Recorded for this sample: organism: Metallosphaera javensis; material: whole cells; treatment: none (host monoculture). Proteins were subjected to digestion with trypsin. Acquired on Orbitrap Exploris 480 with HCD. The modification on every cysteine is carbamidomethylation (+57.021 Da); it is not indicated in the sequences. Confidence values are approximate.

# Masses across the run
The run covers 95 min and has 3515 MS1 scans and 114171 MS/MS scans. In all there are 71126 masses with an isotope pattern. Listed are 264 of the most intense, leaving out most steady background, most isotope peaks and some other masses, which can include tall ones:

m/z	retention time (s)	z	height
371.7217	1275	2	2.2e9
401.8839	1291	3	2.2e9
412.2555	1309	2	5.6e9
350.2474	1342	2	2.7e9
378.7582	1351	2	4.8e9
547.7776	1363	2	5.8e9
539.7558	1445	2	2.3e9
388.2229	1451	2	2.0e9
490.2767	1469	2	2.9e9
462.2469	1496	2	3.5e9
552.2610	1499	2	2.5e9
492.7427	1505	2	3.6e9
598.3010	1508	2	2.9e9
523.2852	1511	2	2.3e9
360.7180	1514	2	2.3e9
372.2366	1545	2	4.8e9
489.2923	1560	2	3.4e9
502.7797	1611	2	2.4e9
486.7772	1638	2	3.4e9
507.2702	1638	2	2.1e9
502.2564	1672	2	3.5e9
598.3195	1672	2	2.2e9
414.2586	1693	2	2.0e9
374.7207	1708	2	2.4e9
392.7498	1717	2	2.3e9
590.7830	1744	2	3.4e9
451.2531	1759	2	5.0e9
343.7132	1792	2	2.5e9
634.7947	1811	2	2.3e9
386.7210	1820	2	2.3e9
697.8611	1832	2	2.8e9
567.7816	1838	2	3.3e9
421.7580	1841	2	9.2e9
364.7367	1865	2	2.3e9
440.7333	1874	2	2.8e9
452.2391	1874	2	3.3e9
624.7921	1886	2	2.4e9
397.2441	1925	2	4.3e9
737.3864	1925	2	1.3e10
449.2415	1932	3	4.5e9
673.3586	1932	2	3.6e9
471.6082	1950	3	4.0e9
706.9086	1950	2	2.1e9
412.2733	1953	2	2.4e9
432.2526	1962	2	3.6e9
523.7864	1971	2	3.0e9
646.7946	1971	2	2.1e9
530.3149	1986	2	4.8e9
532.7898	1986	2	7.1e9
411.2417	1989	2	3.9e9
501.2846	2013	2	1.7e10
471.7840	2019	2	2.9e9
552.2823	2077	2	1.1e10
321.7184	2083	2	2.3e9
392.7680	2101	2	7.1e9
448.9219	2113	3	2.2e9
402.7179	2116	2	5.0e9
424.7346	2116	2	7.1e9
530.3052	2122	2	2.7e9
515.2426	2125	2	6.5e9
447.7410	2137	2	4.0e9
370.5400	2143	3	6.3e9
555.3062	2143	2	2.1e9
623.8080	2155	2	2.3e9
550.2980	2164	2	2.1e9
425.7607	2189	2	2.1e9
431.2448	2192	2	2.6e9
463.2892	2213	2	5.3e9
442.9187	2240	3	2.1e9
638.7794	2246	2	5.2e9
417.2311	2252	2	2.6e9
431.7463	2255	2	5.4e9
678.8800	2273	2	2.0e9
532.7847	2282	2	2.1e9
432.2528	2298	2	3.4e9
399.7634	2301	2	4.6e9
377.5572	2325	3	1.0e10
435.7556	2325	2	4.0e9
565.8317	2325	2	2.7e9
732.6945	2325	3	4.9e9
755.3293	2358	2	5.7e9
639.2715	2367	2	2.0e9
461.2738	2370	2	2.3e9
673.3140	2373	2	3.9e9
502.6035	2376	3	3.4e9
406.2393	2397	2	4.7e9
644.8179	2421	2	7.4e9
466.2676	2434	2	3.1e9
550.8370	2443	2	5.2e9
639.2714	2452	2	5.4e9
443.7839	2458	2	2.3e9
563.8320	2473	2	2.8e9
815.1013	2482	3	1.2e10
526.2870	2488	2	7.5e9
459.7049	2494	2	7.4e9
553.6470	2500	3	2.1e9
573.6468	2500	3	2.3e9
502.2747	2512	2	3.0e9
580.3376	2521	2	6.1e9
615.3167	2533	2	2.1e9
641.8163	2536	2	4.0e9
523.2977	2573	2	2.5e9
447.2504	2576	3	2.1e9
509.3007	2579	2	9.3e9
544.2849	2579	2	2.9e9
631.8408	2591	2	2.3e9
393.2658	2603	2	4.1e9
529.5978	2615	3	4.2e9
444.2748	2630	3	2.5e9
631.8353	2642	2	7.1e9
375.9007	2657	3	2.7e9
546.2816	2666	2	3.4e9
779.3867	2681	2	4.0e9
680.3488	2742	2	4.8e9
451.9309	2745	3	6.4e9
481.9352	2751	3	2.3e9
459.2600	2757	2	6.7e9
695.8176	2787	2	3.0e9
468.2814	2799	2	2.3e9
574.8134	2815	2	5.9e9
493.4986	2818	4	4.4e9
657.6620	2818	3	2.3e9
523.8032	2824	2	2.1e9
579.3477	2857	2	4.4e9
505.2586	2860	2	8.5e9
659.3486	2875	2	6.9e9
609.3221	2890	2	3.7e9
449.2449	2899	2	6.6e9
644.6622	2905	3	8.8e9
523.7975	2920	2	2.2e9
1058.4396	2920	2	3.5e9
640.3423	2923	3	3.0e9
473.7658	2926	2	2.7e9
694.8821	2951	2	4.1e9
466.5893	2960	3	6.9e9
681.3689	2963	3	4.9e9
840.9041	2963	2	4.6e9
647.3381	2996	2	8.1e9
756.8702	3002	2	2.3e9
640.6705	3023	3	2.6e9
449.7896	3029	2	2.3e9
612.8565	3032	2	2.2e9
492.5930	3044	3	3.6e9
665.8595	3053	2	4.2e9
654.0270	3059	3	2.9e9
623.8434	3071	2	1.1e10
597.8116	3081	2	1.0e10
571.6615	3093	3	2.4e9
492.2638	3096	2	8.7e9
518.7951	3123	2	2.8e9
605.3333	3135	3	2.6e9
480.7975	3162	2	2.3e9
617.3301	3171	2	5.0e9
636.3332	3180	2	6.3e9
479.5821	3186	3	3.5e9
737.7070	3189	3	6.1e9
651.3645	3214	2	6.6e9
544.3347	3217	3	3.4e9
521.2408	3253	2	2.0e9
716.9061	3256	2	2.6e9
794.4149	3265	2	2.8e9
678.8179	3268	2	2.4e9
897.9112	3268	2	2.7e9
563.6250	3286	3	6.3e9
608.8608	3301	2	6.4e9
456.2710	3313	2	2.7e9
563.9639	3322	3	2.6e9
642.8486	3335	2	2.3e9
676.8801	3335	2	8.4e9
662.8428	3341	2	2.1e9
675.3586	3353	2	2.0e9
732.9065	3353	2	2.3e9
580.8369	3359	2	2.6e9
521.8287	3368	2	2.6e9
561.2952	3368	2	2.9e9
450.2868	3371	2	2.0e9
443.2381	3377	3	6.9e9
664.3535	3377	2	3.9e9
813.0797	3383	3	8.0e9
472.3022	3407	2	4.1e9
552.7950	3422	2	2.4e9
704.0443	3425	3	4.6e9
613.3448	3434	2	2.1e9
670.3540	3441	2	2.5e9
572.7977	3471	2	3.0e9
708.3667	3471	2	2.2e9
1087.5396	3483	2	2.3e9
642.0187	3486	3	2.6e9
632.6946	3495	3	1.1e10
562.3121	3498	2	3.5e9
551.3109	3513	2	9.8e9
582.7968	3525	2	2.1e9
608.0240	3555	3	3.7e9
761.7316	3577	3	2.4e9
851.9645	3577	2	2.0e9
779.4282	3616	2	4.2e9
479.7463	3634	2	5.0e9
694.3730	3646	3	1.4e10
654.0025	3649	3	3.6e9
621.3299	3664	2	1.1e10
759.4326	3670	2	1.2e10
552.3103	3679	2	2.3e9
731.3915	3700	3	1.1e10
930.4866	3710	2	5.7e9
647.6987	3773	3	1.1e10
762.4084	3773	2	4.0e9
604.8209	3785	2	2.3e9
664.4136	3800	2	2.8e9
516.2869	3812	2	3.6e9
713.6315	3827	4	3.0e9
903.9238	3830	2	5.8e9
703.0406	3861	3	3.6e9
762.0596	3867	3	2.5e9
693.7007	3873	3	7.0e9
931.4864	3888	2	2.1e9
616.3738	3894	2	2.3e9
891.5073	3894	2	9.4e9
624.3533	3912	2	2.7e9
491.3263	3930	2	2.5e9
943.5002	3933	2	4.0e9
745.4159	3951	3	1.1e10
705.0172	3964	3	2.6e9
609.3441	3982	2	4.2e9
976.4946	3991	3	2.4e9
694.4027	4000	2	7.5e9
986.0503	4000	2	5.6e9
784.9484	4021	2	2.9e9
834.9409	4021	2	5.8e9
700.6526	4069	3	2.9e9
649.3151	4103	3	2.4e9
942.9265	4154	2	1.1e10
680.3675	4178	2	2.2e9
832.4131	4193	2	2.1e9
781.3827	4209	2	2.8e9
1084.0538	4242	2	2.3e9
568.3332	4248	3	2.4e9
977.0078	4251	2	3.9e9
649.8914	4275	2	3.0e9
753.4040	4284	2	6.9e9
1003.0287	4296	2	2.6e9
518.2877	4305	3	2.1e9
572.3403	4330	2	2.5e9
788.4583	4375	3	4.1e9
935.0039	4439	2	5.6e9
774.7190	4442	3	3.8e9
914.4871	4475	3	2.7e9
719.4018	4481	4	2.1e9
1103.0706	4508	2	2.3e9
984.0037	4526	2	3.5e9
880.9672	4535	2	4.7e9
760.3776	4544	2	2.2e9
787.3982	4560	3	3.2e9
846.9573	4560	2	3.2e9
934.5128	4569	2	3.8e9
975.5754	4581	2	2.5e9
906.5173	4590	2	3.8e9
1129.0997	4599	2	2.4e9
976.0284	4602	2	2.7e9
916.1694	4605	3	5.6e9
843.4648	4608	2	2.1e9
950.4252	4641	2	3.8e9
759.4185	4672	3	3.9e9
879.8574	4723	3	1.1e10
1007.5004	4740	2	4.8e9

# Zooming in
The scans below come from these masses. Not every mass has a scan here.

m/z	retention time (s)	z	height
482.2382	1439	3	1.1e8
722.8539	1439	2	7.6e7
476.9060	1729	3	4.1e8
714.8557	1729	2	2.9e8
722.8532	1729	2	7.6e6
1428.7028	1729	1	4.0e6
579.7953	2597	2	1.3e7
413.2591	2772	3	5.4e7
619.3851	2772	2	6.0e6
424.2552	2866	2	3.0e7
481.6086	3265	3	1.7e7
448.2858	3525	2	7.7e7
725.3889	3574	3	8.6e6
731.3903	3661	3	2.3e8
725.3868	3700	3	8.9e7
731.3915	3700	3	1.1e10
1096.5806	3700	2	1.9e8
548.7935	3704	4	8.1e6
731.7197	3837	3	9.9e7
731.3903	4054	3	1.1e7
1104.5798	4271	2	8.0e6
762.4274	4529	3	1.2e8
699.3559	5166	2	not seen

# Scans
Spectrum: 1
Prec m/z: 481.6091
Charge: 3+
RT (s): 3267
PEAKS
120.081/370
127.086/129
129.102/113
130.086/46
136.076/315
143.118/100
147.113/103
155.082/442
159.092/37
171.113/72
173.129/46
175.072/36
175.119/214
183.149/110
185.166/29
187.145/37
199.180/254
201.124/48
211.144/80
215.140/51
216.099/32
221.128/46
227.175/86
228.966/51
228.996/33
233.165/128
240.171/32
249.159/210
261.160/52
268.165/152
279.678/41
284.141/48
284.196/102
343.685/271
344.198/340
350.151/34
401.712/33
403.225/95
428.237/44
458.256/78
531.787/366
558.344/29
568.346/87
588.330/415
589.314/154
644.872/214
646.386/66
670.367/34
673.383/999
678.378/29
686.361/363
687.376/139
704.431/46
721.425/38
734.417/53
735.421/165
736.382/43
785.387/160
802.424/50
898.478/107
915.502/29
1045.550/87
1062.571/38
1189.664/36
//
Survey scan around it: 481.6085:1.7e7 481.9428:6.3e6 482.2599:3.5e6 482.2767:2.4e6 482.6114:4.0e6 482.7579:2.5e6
Sequence: PGLLFIDEINRR (firm)
Peak annotations: imm. F at 120.081; a2 at 127.086; int(GL-CO) at 143.118; b2 at 155.082; int(GL) at 171.113; y1 at 175.119; int(LL-CO) at 199.180; int(LL) at 227.175; int(LF-CO) at 233.165; a3 at 240.171; int(LF) at 261.160; b3 at 268.165; y4++ at 279.678; int(GLL) at 284.196; y5++ at 344.198; y6++ at 401.712; y3-NH3 at 428.237; y7++ at 458.256; y8++ at 531.787; y4 at 558.344; y9++ at 588.330; y10++ at 644.872; y5-NH3 at 670.367; y11++ at 673.383; y6-NH3 at 785.387; y6 at 802.424; y7-NH3 at 898.478; y7 at 915.502; y8-NH3 at 1045.550; y8 at 1062.571

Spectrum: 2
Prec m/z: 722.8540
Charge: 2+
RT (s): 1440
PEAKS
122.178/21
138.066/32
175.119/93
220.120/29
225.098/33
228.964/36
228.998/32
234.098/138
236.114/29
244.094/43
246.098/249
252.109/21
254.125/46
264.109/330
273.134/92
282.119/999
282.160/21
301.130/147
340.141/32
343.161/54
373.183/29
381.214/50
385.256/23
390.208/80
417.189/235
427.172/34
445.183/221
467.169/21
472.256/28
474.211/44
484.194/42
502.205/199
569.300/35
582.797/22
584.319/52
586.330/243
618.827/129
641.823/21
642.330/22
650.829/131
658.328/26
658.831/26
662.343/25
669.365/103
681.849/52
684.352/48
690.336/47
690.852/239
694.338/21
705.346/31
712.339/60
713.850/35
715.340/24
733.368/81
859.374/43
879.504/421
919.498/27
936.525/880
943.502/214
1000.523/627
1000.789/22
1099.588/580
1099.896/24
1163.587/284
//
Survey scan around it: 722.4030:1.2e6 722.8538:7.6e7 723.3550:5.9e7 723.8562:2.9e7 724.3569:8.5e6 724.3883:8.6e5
Sequence: GSHYGPIM[Oxidation]PVSQR (firm)
Peak annotations: y1 at 175.119; int(SH) at 225.098; a3 at 254.125; b3-H2O at 264.109; int(HY-CO) at 273.134; b3 at 282.119; int(HY) at 301.130; y3-NH3 at 373.183; y3 at 390.208; a4 at 417.189; b4-H2O at 427.172; b4 at 445.183; y8++ at 472.256; a5 at 474.211; b5-H2O at 484.194; b5 at 502.205; y5-NH3 at 569.300; y5 at 586.330; y11-CH4SO++ at 618.827; y11-H2O++ at 641.823; y11-H2O++ M+1 at 642.330; y11++ at 650.829; y12-CH4SO++ at 662.343; y6-CH4SO at 669.365; precursor-CH4SO++ at 690.852; y12++ at 694.338; b7 at 712.339; precursor-H2O++ at 713.850; y6 at 733.368; b8 at 859.374; y8-CH4SO at 879.504; y9-CH4SO at 936.525; y8 at 943.502; y9 at 1000.523; y10-CH4SO at 1099.588; y10 at 1163.587

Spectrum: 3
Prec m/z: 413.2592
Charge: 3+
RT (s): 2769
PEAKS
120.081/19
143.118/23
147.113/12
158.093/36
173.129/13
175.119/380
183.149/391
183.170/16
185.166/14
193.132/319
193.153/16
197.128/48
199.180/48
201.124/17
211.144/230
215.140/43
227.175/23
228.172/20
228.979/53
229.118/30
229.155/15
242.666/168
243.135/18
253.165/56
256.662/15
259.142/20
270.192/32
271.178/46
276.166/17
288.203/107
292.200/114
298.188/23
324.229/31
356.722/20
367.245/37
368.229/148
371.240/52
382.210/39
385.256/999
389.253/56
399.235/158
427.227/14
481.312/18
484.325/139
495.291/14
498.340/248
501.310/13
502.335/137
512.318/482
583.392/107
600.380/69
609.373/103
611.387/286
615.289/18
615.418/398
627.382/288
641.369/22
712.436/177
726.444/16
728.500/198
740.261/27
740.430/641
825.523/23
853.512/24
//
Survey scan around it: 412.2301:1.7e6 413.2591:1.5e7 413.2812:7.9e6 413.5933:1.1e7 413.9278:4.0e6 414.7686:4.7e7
Sequence: IRELVELPLR (firm)
Peak annotations: y1-NH3 at 158.093; y1 at 175.119; int(LP-CO) at 183.149; y3++ at 193.132; int(VE-CO) at 201.124; int(LP) at 211.144; int(EL-CO) at 215.140; int(VE) at 229.118; int(EL) at 243.135; b2-NH3 at 253.165; b4++ at 256.662; b2 at 270.192; y2-NH3 at 271.178; y2 at 288.203; int(LPL) at 324.229; y3-H2O at 367.245; y3-NH3 at 368.229; a3 at 371.240; b3-NH3 at 382.210; y3 at 385.256; b3 at 399.235; y4-NH3 at 481.312; a4 at 484.325; b4-NH3 at 495.291; y4 at 498.340; b4 at 512.318; a5 at 583.392; y5-H2O at 609.373; b5 at 611.387; y5 at 627.382; a6 at 712.436; y6 at 726.444; b6 at 740.430; a7 at 825.523; b7 at 853.512

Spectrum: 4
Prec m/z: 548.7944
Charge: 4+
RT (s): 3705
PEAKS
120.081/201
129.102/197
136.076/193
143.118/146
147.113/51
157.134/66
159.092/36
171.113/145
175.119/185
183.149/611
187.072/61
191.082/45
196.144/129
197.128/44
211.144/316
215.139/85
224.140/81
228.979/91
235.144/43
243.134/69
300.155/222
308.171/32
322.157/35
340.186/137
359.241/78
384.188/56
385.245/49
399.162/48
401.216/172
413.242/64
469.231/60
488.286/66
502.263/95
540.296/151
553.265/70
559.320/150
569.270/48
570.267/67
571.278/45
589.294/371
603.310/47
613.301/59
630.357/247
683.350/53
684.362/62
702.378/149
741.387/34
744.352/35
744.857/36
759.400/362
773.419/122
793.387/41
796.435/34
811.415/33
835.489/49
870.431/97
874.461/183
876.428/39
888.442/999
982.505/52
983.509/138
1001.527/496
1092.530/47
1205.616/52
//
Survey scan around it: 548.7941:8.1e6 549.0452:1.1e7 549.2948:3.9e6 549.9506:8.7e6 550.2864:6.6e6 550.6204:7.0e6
Sequence: IGEILGLHEDQLTALSTPER (firm)
Peak annotations: a2 at 143.118; b2 at 171.113; y1 at 175.119; b3 at 300.155; int(GLH) at 308.171; y3-NH3 at 384.188; a4 at 385.245; y3 at 401.216; b4 at 413.242; y4 at 502.263; y5-H2O at 571.278; y5 at 589.294; b11++ at 603.310; y6-H2O at 684.362; y6 at 702.378; y7 at 773.419; y8 at 874.461; b11 at 1205.616

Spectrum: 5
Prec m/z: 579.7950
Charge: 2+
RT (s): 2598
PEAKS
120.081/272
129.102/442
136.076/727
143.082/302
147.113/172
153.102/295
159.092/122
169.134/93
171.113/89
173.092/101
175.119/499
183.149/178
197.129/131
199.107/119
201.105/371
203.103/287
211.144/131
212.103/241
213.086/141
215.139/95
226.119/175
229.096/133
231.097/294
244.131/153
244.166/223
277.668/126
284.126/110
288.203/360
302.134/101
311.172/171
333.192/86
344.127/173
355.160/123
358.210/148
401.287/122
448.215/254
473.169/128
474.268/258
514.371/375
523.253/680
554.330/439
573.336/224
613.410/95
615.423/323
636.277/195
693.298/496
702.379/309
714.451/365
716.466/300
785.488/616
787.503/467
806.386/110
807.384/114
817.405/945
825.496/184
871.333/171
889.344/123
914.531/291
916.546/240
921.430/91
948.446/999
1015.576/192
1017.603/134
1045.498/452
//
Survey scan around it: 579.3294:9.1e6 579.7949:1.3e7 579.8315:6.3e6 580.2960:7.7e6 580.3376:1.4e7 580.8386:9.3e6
Sequence: IPMDEVGELR (firm)
Peak annotations: y1 at 175.119; a2 at 183.149; b2 at 211.144; y2 at 288.203; int(PMD) at 344.127; int(PMDE) at 473.169; y4 at 474.268; y9++ at 523.253; y5 at 573.336; y6 at 702.379; y7 at 817.405; y8 at 948.446; y9 at 1045.498
Probable second peptide in the scan: AATEATTLILR, 2+, precursor 580.34. Ions: b2 at 143.082; b3 at 244.131; y3 at 401.287; y4 at 514.371; y5 at 615.423; y6 at 716.466; y7 at 787.503; y8 at 916.546

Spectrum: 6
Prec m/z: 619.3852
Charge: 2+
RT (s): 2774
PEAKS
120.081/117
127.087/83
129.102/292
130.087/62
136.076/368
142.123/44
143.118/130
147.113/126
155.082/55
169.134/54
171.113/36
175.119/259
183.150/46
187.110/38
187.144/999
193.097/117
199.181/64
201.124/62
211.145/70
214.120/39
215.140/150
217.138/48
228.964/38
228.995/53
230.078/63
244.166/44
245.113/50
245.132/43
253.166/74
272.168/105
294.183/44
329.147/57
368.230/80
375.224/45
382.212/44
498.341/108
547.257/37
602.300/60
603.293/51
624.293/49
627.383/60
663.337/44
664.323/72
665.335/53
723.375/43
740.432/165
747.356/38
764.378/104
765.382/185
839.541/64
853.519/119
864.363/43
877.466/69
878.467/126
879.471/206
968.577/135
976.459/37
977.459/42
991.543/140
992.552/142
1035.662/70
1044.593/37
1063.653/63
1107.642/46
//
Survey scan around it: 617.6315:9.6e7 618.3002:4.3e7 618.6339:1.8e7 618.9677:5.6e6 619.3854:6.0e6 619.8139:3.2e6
Same neutral mass as scan 3, at another charge and at about the same time. Shared peaks include scan 3's b6, b7, y1, y4 and y5.
Sequence: IRELVELPLR (firm)
Peak annotations: y1 at 175.119; b2-NH3 at 253.166; y3-NH3 at 368.230; b3-NH3 at 382.212; y4 at 498.341; y5 at 627.383; b6 at 740.432; y7 at 839.541; b7 at 853.519; y8 at 968.577; a9 at 1035.662; b9 at 1063.653

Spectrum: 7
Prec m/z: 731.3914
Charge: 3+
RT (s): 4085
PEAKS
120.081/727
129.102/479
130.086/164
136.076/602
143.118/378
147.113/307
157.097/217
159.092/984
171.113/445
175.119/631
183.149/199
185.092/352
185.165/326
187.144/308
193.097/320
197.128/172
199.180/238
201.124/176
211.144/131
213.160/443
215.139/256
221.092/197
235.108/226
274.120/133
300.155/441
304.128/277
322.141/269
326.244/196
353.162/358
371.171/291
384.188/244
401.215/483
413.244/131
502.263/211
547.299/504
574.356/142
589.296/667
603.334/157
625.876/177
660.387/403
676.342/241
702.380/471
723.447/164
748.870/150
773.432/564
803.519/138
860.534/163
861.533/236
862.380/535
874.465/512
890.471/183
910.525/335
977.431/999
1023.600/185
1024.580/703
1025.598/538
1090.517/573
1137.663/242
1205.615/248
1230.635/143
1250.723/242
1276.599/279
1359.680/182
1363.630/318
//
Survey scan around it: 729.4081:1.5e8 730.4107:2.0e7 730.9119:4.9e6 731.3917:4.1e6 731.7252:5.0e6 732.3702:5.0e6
The same neutral mass as scan 4, in a different charge state, but 6 min later. Shared peaks include scan 4's b4, b11, y1, y3, y4, y5, y6 and y8.
Sequence: IGEILGLHEDQLTALSTPER (firm)
Peak annotations: a2 at 143.118; b2 at 171.113; y1 at 175.119; b3 at 300.155; y3-NH3 at 384.188; y3 at 401.215; b4 at 413.244; y4 at 502.263; y5 at 589.296; y6 at 702.380; y13++ at 748.870; y8 at 874.465; y16++ at 890.471; b11 at 1205.615; y11 at 1230.635; y12 at 1359.680

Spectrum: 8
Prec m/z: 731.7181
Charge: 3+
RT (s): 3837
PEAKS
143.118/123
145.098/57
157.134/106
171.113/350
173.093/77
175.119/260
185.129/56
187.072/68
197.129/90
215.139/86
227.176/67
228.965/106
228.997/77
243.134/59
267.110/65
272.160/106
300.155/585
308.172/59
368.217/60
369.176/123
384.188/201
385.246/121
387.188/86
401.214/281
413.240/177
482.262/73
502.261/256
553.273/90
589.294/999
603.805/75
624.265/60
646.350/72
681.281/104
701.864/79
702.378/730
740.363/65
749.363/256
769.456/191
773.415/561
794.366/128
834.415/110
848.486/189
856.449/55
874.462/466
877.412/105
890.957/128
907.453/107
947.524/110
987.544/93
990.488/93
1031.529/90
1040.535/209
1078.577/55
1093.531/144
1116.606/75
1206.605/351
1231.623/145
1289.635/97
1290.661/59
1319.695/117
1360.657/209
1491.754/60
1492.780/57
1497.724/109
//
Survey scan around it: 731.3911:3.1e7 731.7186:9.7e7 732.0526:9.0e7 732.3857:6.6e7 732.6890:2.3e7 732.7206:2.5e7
Compared with scan 7, this peptide measures about 0.98 Da heavier. Shared peaks include that scan's b3, b4, y1, y3, y4, y5, y6 and y8. Shifted by that mass, divided by the ion's charge: scan 7's b11 to 1206.605, y11 to 1231.623, y12 to 1360.657, y13++ to 749.363, y16++ to 890.957.
Sequence: IGEILGLHEDQ[Deamidated]LTALSTPER (firm)
Peak annotations: a2 at 143.118; int(TA-CO) at 145.098; int(AL-CO) at 157.134; b2 at 171.113; int(TA) at 173.093; y1 at 175.119; int(AL) at 185.129; int(GE) at 187.072; int(LT-H2O) at 197.129; int(LT) at 215.139; int(IL) at 227.176; int(EI) at 243.134; int(HE) at 267.110; a3 at 272.160; b3 at 300.155; int(GLH) at 308.172; y3-NH3 at 384.188; a4 at 385.246; y3 at 401.214; b4 at 413.240; y4 at 502.261; y5 at 589.294; b11++ at 603.805; b13-H2O++ at 701.864; y6 at 702.378; y13-H2O++ at 740.363; y13++ at 749.363; y7 at 773.415; y15++ at 834.415; y8-H2O at 856.449; y8 at 874.462; y16++ at 890.957; y9 at 987.544; y19-H2O++ at 1031.529; y19++ at 1040.535; b11 at 1206.605; y11 at 1231.623; b12 at 1319.695; y12 at 1360.657; b14 at 1491.754; y13 at 1497.724

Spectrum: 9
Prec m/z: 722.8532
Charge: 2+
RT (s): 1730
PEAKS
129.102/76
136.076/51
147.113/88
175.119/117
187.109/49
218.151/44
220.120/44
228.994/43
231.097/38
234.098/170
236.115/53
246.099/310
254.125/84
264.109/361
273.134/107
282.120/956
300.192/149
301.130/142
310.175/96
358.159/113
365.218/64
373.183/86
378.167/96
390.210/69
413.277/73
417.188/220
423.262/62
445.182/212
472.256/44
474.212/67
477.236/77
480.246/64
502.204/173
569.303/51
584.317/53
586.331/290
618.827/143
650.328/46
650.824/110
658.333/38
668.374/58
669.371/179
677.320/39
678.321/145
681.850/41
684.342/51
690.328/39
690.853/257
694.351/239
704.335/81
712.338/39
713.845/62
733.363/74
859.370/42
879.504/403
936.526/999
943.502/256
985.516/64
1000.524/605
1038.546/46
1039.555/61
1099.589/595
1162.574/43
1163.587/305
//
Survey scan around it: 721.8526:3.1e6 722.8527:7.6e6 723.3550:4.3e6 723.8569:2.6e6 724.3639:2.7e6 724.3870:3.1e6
Same precursor as scan 2, but 5 min later. Recurring here: that scan's y5, y6, y8, y8++, y9, y10, y11++ and y12++.
Sequence: GSHYGPIM[Oxidation]PVSQR (firm)
Peak annotations: imm. Y at 136.076; y1 at 175.119; int(VS) at 187.109; a3 at 254.125; b3-H2O at 264.109; int(HY-CO) at 273.134; b3 at 282.120; int(HY) at 301.130; y3-NH3 at 373.183; y3 at 390.210; a4 at 417.188; b4 at 445.182; y8++ at 472.256; a5 at 474.212; b5 at 502.204; y5-NH3 at 569.303; y5 at 586.331; y11-CH4SO++ at 618.827; y11++ at 650.824; y6-CH4SO at 669.371; a7 at 684.342; precursor-CH4SO++ at 690.853; y12++ at 694.351; b7 at 712.338; precursor-H2O++ at 713.845; y6 at 733.363; b8 at 859.370; y8-CH4SO at 879.504; y9-CH4SO at 936.526; y8 at 943.502; y9 at 1000.524; y10-CH4SO at 1099.589; y10 at 1163.587

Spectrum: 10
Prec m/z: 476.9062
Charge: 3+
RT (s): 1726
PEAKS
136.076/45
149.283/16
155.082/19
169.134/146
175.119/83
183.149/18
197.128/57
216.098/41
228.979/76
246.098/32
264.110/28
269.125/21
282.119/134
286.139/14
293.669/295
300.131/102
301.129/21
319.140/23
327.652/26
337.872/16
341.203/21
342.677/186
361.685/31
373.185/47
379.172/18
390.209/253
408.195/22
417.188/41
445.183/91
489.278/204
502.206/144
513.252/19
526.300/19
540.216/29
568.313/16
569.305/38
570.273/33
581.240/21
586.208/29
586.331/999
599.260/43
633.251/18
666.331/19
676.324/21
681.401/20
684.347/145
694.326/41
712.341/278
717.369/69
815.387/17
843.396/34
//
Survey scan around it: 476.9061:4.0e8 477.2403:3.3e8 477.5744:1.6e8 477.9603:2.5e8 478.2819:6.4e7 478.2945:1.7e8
Relative to scan 9, this peptide measures about 16.00 Da lighter. The peaks in common include scan 9's b3, b4, b5, b7, y1, y3 and y5. Shifted by that mass: that scan's y6 to 717.369.
Sequence: GSHYGPIMPVSQR (firm)
Peak annotations: imm. Y at 136.076; int(GP) at 155.082; int(PV-CO) at 169.134; y1 at 175.119; int(PV) at 197.128; int(SQ) at 216.098; b3-H2O at 264.110; b3 at 282.119; y5++ at 293.669; b6++ at 300.131; int(HY) at 301.129; y3-NH3 at 373.185; y3 at 390.209; a4 at 417.188; b4 at 445.183; y4 at 489.278; b5 at 502.206; y5-NH3 at 569.305; y5 at 586.331; b6 at 599.260; a7 at 684.347; b7-H2O at 694.326; b7 at 712.341; y6 at 717.369

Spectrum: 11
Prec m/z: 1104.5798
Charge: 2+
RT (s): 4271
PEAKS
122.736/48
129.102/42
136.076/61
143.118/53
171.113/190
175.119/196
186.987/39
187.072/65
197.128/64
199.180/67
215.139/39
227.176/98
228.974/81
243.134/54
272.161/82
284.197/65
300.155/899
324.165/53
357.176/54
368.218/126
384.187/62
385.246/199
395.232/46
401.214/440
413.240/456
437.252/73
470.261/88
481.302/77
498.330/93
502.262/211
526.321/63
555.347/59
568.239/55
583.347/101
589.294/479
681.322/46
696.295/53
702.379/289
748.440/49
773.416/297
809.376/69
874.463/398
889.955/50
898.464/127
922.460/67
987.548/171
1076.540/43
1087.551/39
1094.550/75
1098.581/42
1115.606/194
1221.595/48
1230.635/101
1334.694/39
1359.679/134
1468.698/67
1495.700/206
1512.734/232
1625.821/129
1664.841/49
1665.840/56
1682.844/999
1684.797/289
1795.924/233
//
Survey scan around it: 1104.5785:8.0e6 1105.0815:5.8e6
Against scan 7, this peptide measures about 15.99 Da heavier. Shared peaks include that scan's y1, y3, y4, y5, y6, y8, y11 and y12. Moved by the same mass, divided by the ion's charge: that scan's y16++ to 898.464.
Sequence: IGEILGLH[Oxidation]EDQLTALSTPER (good)
Peak annotations: a2 at 143.118; b2 at 171.113; y1 at 175.119; int(GE) at 187.072; int(LT-H2O) at 197.128; int(IL-CO) at 199.180; int(LT) at 215.139; int(IL) at 227.176; int(EI) at 243.134; a3 at 272.161; int(ILG) at 284.197; b3 at 300.155; int(GLH[Oxidation]) at 324.165; int(DQL) at 357.176; y3-NH3 at 384.187; a4 at 385.246; b4-H2O at 395.232; y3 at 401.214; b4 at 413.240; int(LGLH[Oxidation]) at 437.252; a5 at 498.330; y4 at 502.262; b5 at 526.321; a6 at 555.347; b6 at 583.347; y5 at 589.294; y6 at 702.379; y7 at 773.416; y8 at 874.463; y16-NH3++ at 889.955; y16++ at 898.464; y9 at 987.548; y10-NH3 at 1098.581; y10 at 1115.606; y11 at 1230.635; b12 at 1334.694; y12 at 1359.679; y13-NH3 at 1495.700; y13 at 1512.734; y14 at 1625.821; y15 at 1682.844; y16 at 1795.924

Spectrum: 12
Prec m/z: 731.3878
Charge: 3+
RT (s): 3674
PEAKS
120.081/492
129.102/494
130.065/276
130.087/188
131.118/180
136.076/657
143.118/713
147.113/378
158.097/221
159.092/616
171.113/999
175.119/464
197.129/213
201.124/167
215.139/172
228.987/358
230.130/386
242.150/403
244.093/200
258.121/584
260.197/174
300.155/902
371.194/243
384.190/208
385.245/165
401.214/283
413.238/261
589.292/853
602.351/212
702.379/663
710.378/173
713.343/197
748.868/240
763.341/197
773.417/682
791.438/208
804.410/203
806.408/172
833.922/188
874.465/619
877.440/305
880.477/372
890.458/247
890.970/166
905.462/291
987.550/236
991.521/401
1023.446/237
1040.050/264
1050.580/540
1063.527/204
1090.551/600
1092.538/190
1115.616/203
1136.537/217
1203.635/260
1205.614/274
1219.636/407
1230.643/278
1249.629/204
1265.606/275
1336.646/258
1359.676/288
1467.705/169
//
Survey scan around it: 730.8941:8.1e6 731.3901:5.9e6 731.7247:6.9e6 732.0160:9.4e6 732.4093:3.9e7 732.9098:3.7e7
Same neutral mass as scan 4, at another charge. The peaks in common include that scan's b4, b11, y1, y3, y5, y6, y7 and y8.
Sequence: IGEILGLHEDQLTALSTPER (firm)
Peak annotations: a2 at 143.118; b2 at 171.113; y1 at 175.119; int(LT-H2O) at 197.129; int(LS) at 201.124; int(LT) at 215.139; int(QL) at 242.150; int(DQ) at 244.093; b3 at 300.155; y3-NH3 at 384.190; a4 at 385.245; y3 at 401.214; b4 at 413.238; y5 at 589.292; y6 at 702.379; b13++ at 710.378; y13++ at 748.868; y7 at 773.417; y15++ at 833.922; y8 at 874.465; y16++ at 890.458; y9 at 987.550; y19++ at 1040.050; y10 at 1115.616; b11 at 1205.614; y11 at 1230.643; y12 at 1359.676

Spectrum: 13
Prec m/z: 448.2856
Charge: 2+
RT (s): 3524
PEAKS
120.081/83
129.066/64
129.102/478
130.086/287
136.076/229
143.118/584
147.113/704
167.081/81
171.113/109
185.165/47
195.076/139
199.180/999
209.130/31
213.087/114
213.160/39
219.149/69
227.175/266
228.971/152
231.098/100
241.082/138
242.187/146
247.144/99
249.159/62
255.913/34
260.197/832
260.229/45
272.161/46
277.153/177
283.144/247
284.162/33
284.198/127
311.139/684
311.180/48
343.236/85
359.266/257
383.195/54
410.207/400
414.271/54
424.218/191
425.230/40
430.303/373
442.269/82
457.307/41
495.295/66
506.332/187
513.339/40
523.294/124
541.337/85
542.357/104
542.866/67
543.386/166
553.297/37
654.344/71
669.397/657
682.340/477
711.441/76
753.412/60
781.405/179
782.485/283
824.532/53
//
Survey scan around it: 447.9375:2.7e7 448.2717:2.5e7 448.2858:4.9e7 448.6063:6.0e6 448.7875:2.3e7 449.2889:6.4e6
Sequence: LLYFVLK (firm)
Peak annotations: imm. F at 120.081; y1-H2O at 129.102; y1-NH3 at 130.086; imm. Y at 136.076; y1 at 147.113; int(VL-CO) at 185.165; a2 at 199.180; int(VL) at 213.160; int(FV-CO) at 219.149; b2 at 227.175; y2-H2O at 242.187; int(FV) at 247.144; int(LY-CO) at 249.159; y2 at 260.197; int(LY) at 277.153; int(YF-CO) at 283.144; int(YF) at 311.139; y3 at 359.266; int(YFV) at 410.207; y4 at 506.332; int(LYFV) at 523.294; y5 at 669.397; y6 at 782.485

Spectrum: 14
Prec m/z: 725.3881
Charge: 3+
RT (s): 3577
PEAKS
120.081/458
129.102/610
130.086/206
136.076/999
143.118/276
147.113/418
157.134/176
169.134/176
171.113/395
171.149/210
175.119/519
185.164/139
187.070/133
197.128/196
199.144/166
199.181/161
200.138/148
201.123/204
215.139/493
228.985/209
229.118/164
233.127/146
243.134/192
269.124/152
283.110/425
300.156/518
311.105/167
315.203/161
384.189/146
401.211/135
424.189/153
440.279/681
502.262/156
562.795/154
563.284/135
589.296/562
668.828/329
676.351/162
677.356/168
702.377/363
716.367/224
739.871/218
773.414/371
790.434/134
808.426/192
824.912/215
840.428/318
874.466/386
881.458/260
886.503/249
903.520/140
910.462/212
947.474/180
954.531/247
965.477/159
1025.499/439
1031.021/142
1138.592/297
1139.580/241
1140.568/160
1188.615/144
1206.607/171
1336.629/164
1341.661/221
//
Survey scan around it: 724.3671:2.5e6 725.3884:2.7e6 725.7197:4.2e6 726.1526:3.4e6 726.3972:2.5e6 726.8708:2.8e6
Compared with scan 12, this peptide measures about 18.00 Da lighter. The peaks in common include that scan's b2, b3, y1, y3, y5, y6, y7 and y8. Shifted by that mass, divided by the ion's charge: scan 12's y12 to 1341.661, y13++ to 739.871, y15++ to 824.912, y16++ to 881.458.
Sequence: IGEILGLHED[Dehydrated]QLTALSTPER (tentative) / IGEILGLHE[Dehydrated]DQLTALSTPER (speculative)
Same sequence; the site is what is uncertain.
Peak annotations for the leading candidate: a2 at 143.118; b2 at 171.113; y1 at 175.119; b3 at 300.156; y3-NH3 at 384.189; y3 at 401.211; y4 at 502.262; y5 at 589.296; y6 at 702.377; y13++ at 739.871; y7 at 773.414; y15++ at 824.912; y8 at 874.466; y16++ at 881.458; y19++ at 1031.021; y12 at 1341.661

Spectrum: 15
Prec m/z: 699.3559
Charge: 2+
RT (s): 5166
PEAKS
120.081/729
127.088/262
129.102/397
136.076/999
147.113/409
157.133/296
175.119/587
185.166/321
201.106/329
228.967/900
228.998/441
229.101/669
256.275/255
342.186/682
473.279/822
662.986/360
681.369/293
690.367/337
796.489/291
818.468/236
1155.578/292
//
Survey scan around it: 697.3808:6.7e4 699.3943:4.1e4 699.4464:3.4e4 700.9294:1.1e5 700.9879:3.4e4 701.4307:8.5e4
Sequence: no peptide assigned

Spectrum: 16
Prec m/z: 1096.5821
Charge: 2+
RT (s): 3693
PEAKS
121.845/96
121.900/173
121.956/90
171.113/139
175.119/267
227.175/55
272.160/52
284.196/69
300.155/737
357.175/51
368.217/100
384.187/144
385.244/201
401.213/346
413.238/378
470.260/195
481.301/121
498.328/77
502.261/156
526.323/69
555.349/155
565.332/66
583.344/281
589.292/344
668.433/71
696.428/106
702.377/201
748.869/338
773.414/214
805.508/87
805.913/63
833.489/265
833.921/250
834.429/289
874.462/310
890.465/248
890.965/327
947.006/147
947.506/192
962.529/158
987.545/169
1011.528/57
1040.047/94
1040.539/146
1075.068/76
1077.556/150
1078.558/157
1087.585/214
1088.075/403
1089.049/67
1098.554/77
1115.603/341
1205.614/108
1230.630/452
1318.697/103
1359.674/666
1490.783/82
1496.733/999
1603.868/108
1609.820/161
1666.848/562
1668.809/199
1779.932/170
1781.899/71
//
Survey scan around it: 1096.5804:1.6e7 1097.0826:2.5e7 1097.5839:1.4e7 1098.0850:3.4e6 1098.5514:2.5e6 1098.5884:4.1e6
The same neutral mass as scan 4, at another charge and at about the same time. The peaks in common include that scan's b11, y1, y3, y4, y5, y6, y7 and y8.
Sequence: IGEILGLHEDQLTALSTPER (firm)
Peak annotations: b2 at 171.113; y1 at 175.119; int(IL) at 227.175; a3 at 272.160; int(ILG) at 284.196; b3 at 300.155; int(DQL) at 357.175; y3-NH3 at 384.187; a4 at 385.244; y3 at 401.213; b4 at 413.238; a5 at 498.328; y4 at 502.261; b5 at 526.323; a6 at 555.349; b6-H2O at 565.332; b6 at 583.344; y5 at 589.292; a7 at 668.433; b7 at 696.428; y6 at 702.377; y13++ at 748.869; y7 at 773.414; b8 at 833.489; y15++ at 833.921; y15++ M+1 at 834.429; y8 at 874.462; y16++ at 890.465; y16++ M+1 at 890.965; y17++ at 947.006; y17++ M+1 at 947.506; b9 at 962.529; y9 at 987.545; y18++ at 1011.528; y19++ at 1040.047; b10 at 1077.556; b10 M+1 at 1078.558; precursor-NH3++ at 1088.075; y10 at 1115.603; b11 at 1205.614; y11 at 1230.630; b12 at 1318.697; y12 at 1359.674; b14 at 1490.783; y13 at 1496.733; b15 at 1603.868; y14 at 1609.820; y15 at 1666.848; y16 at 1779.932

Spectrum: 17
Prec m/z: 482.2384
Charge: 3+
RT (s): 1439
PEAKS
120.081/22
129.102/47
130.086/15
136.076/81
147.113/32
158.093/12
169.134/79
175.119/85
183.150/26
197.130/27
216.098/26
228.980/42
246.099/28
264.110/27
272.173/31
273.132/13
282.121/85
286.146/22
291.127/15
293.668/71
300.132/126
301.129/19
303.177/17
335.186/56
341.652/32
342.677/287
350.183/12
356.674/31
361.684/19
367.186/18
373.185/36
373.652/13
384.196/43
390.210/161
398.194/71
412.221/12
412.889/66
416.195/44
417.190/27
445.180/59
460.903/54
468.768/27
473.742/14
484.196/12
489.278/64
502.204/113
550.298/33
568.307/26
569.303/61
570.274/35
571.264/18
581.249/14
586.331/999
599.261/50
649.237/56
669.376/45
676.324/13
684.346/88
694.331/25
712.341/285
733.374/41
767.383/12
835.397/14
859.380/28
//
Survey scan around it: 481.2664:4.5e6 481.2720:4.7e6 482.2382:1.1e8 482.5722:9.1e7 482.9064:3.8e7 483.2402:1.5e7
Same neutral mass as scan 2, at another charge and at about the same time. The peaks in common include that scan's b4, b5, b7, b8, y1, y3, y5 and y6.
Sequence: GSHYGPIM[Oxidation]PVSQR (firm)
Peak annotations: imm. Y at 136.076; y1-NH3 at 158.093; int(PV-CO) at 169.134; y1 at 175.119; int(PV) at 197.130; int(SQ) at 216.098; b3-H2O at 264.110; int(HY-CO) at 273.132; b3 at 282.121; b6-H2O++ at 291.127; y5++ at 293.668; b6++ at 300.132; int(HY) at 301.129; y2 at 303.177; y6-CH4SO++ at 335.186; b7++ at 356.674; y6++ at 367.186; y3-NH3 at 373.185; y3 at 390.210; int(PVSQ) at 412.221; a4 at 417.190; b4 at 445.180; precursor-CH4SO+++ at 460.903; b5-H2O at 484.196; y4 at 489.278; b5 at 502.204; y5-NH3 at 569.303; a6 at 571.264; b6-H2O at 581.249; y5 at 586.331; b6 at 599.261; a7 at 684.346; b7 at 712.341; y6 at 733.374; b8 at 859.380

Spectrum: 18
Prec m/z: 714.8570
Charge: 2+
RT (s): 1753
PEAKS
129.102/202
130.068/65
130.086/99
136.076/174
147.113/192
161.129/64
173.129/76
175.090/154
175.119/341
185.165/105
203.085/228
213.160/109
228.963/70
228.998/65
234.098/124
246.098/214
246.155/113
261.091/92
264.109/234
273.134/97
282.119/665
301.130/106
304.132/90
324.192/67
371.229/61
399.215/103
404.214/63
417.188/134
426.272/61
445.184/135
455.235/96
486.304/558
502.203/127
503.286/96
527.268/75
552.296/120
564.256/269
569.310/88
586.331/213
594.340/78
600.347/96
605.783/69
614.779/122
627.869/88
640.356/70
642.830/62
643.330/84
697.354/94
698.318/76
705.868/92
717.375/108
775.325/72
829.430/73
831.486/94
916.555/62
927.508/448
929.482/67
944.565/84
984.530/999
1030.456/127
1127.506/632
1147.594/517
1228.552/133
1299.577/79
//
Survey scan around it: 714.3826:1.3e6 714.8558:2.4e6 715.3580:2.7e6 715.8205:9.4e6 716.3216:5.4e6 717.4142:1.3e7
Same neutral mass as scan 10, at another charge and at about the same time. Shared peaks include that scan's b3, b4, b5, y1, y5 and y6.
Sequence: GSHYGPIMPVSQR (firm)
Peak annotations: imm. Y at 136.076; y1 at 175.119; b3-H2O at 264.109; b3 at 282.119; a4 at 417.188; b4 at 445.184; b5 at 502.203; y5-NH3 at 569.310; y5 at 586.331; y11++ at 642.830; y11++ M+1 at 643.330; y6 at 717.375; y8 at 927.508; y9 at 984.530; y10 at 1147.594

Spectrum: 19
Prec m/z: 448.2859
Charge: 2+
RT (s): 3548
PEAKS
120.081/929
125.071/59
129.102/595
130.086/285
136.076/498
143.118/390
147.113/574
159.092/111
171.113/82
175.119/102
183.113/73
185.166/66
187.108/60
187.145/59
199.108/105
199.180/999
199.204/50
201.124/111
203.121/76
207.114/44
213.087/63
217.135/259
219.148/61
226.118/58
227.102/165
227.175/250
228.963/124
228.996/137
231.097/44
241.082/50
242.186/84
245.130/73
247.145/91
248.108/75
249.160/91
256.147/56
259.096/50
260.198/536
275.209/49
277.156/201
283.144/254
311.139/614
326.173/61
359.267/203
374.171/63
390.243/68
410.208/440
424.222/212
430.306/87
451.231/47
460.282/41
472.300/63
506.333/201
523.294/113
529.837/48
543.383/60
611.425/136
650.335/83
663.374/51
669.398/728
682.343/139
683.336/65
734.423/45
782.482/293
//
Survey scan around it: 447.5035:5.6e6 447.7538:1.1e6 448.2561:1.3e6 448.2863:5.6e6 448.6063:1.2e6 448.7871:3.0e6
Same precursor as scan 13 and at about the same time. Recurring here: that scan's b2, y1, y2, y3, y4, y5 and y6.
Sequence: LLYFVLK (firm)
Peak annotations: imm. F at 120.081; y1-H2O at 129.102; y1-NH3 at 130.086; imm. Y at 136.076; y1 at 147.113; a2 at 199.180; int(FV-CO) at 219.148; b2 at 227.175; y2-H2O at 242.186; int(FV) at 247.145; int(LY-CO) at 249.160; y2 at 260.198; int(LY) at 277.156; int(YF-CO) at 283.144; int(YF) at 311.139; y3 at 359.267; b3 at 390.243; int(YFV) at 410.208; int(LYF) at 424.222; y4 at 506.333; int(LYFV) at 523.294; y5 at 669.398; y6 at 782.482

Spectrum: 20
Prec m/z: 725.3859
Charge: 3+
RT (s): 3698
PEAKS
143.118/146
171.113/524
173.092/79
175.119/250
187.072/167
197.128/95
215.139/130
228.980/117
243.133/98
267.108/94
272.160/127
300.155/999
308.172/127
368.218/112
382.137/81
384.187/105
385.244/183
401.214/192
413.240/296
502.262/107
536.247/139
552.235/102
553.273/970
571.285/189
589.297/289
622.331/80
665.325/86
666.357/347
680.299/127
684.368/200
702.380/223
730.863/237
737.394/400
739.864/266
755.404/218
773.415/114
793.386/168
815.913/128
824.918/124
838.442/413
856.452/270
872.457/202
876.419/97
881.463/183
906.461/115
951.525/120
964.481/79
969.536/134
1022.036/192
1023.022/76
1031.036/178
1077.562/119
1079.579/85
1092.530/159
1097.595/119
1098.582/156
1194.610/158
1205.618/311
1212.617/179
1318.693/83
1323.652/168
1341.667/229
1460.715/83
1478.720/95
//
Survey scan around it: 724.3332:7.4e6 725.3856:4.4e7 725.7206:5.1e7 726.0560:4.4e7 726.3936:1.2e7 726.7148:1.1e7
Sequence: IGEILGLHEDQLTALS[Dehydrated]TPER (tentative) / IGEILGLHEDQLT[Dehydrated]ALSTPER (speculative)
Same sequence; the site is what is uncertain.
Peak annotations for the leading candidate: a2 at 143.118; b2 at 171.113; int(TA) at 173.092; y1 at 175.119; int(GE) at 187.072; int(LT-H2O) at 197.128; int(LT) at 215.139; int(EI) at 243.133; int(HE) at 267.108; a3 at 272.160; b3 at 300.155; int(GLH) at 308.172; int(HED) at 382.137; y3-NH3 at 384.187; a4 at 385.244; y3 at 401.214; b4 at 413.240; y4 at 502.262; y5-H2O at 553.273; y5 at 571.285; y6-H2O at 666.357; y6 at 684.368; y13-H2O++ at 730.863; y7-H2O at 737.394; y13++ at 739.864; y7 at 755.404; y15-H2O++ at 815.913; y15++ at 824.918; y8-H2O at 838.442; y8 at 856.452; y16-H2O++ at 872.457; y16++ at 881.463; y9-H2O at 951.525; y9 at 969.536; y19-H2O++ at 1022.036; y19++ at 1031.036; b10 at 1077.562; y10-H2O at 1079.579; y10 at 1097.595; y11-H2O at 1194.610; b11 at 1205.618; y11 at 1212.617; b12 at 1318.693; y12-H2O at 1323.652; y12 at 1341.667; y13-H2O at 1460.715; y13 at 1478.720

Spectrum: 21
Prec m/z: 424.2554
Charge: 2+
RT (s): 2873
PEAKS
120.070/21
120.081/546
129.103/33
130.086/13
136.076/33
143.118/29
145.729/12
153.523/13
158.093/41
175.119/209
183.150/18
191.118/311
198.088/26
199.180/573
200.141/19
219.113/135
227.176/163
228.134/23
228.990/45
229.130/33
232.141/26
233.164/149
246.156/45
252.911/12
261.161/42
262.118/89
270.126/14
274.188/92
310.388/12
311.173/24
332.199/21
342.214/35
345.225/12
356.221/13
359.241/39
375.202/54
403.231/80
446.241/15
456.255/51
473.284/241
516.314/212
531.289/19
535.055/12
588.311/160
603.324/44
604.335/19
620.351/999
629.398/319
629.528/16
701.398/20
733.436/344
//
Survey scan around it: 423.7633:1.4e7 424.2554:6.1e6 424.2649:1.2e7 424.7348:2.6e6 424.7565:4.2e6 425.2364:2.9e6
Sequence: none found

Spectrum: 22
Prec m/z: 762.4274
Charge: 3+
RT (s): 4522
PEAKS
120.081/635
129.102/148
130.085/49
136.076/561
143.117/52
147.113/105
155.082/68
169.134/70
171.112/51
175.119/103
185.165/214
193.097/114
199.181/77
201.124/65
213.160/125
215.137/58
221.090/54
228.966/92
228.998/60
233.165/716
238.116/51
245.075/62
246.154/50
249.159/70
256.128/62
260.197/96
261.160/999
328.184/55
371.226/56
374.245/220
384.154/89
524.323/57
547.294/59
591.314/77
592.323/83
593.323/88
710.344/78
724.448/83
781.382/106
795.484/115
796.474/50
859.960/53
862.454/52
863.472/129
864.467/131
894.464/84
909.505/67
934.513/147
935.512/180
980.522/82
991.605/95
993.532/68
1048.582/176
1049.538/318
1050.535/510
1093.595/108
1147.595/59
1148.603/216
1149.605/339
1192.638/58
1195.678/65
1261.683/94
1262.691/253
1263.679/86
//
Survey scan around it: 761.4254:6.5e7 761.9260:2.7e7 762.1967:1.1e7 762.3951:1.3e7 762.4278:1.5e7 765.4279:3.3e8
Sequence: VDIARPVDGAVVVVLASETFAR with an M+1 precursor (good)
Peak annotations: imm. F at 120.081; y1 at 175.119; y2 at 246.154; b3 at 328.184; y6 at 710.344; y7 at 781.382; y8 at 894.464; y18-H2O++ at 934.513; y9 at 993.532; b11 at 1093.595

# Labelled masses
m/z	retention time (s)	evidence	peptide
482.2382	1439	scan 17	GSHYGPIM[Oxidation]PVSQR
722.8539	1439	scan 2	GSHYGPIM[Oxidation]PVSQR
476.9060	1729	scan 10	GSHYGPIMPVSQR
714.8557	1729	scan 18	GSHYGPIMPVSQR
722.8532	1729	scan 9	GSHYGPIM[Oxidation]PVSQR
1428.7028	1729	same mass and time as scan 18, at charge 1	GSHYGPIMPVSQR
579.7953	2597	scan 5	IPMDEVGELR
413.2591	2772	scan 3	IRELVELPLR
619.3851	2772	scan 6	IRELVELPLR
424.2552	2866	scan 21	unknown
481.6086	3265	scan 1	PGLLFIDEINRR
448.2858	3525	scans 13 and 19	LLYFVLK
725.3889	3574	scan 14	IGEILGLHED[Dehydrated]QLTALSTPER (site uncertain)
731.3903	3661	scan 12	IGEILGLHEDQLTALSTPER
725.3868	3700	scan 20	IGEILGLHEDQLTALS[Dehydrated]TPER (site uncertain)
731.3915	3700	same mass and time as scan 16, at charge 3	IGEILGLHEDQLTALSTPER
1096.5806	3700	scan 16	IGEILGLHEDQLTALSTPER
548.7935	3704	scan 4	IGEILGLHEDQLTALSTPER
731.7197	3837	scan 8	IGEILGLHEDQ[Deamidated]LTALSTPER
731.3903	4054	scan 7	IGEILGLHEDQLTALSTPER
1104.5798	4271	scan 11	IGEILGLH[Oxidation]EDQLTALSTPER
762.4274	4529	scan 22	VDIARPVDGAVVVVLASETFAR with an M+1 precursor
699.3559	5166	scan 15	unknown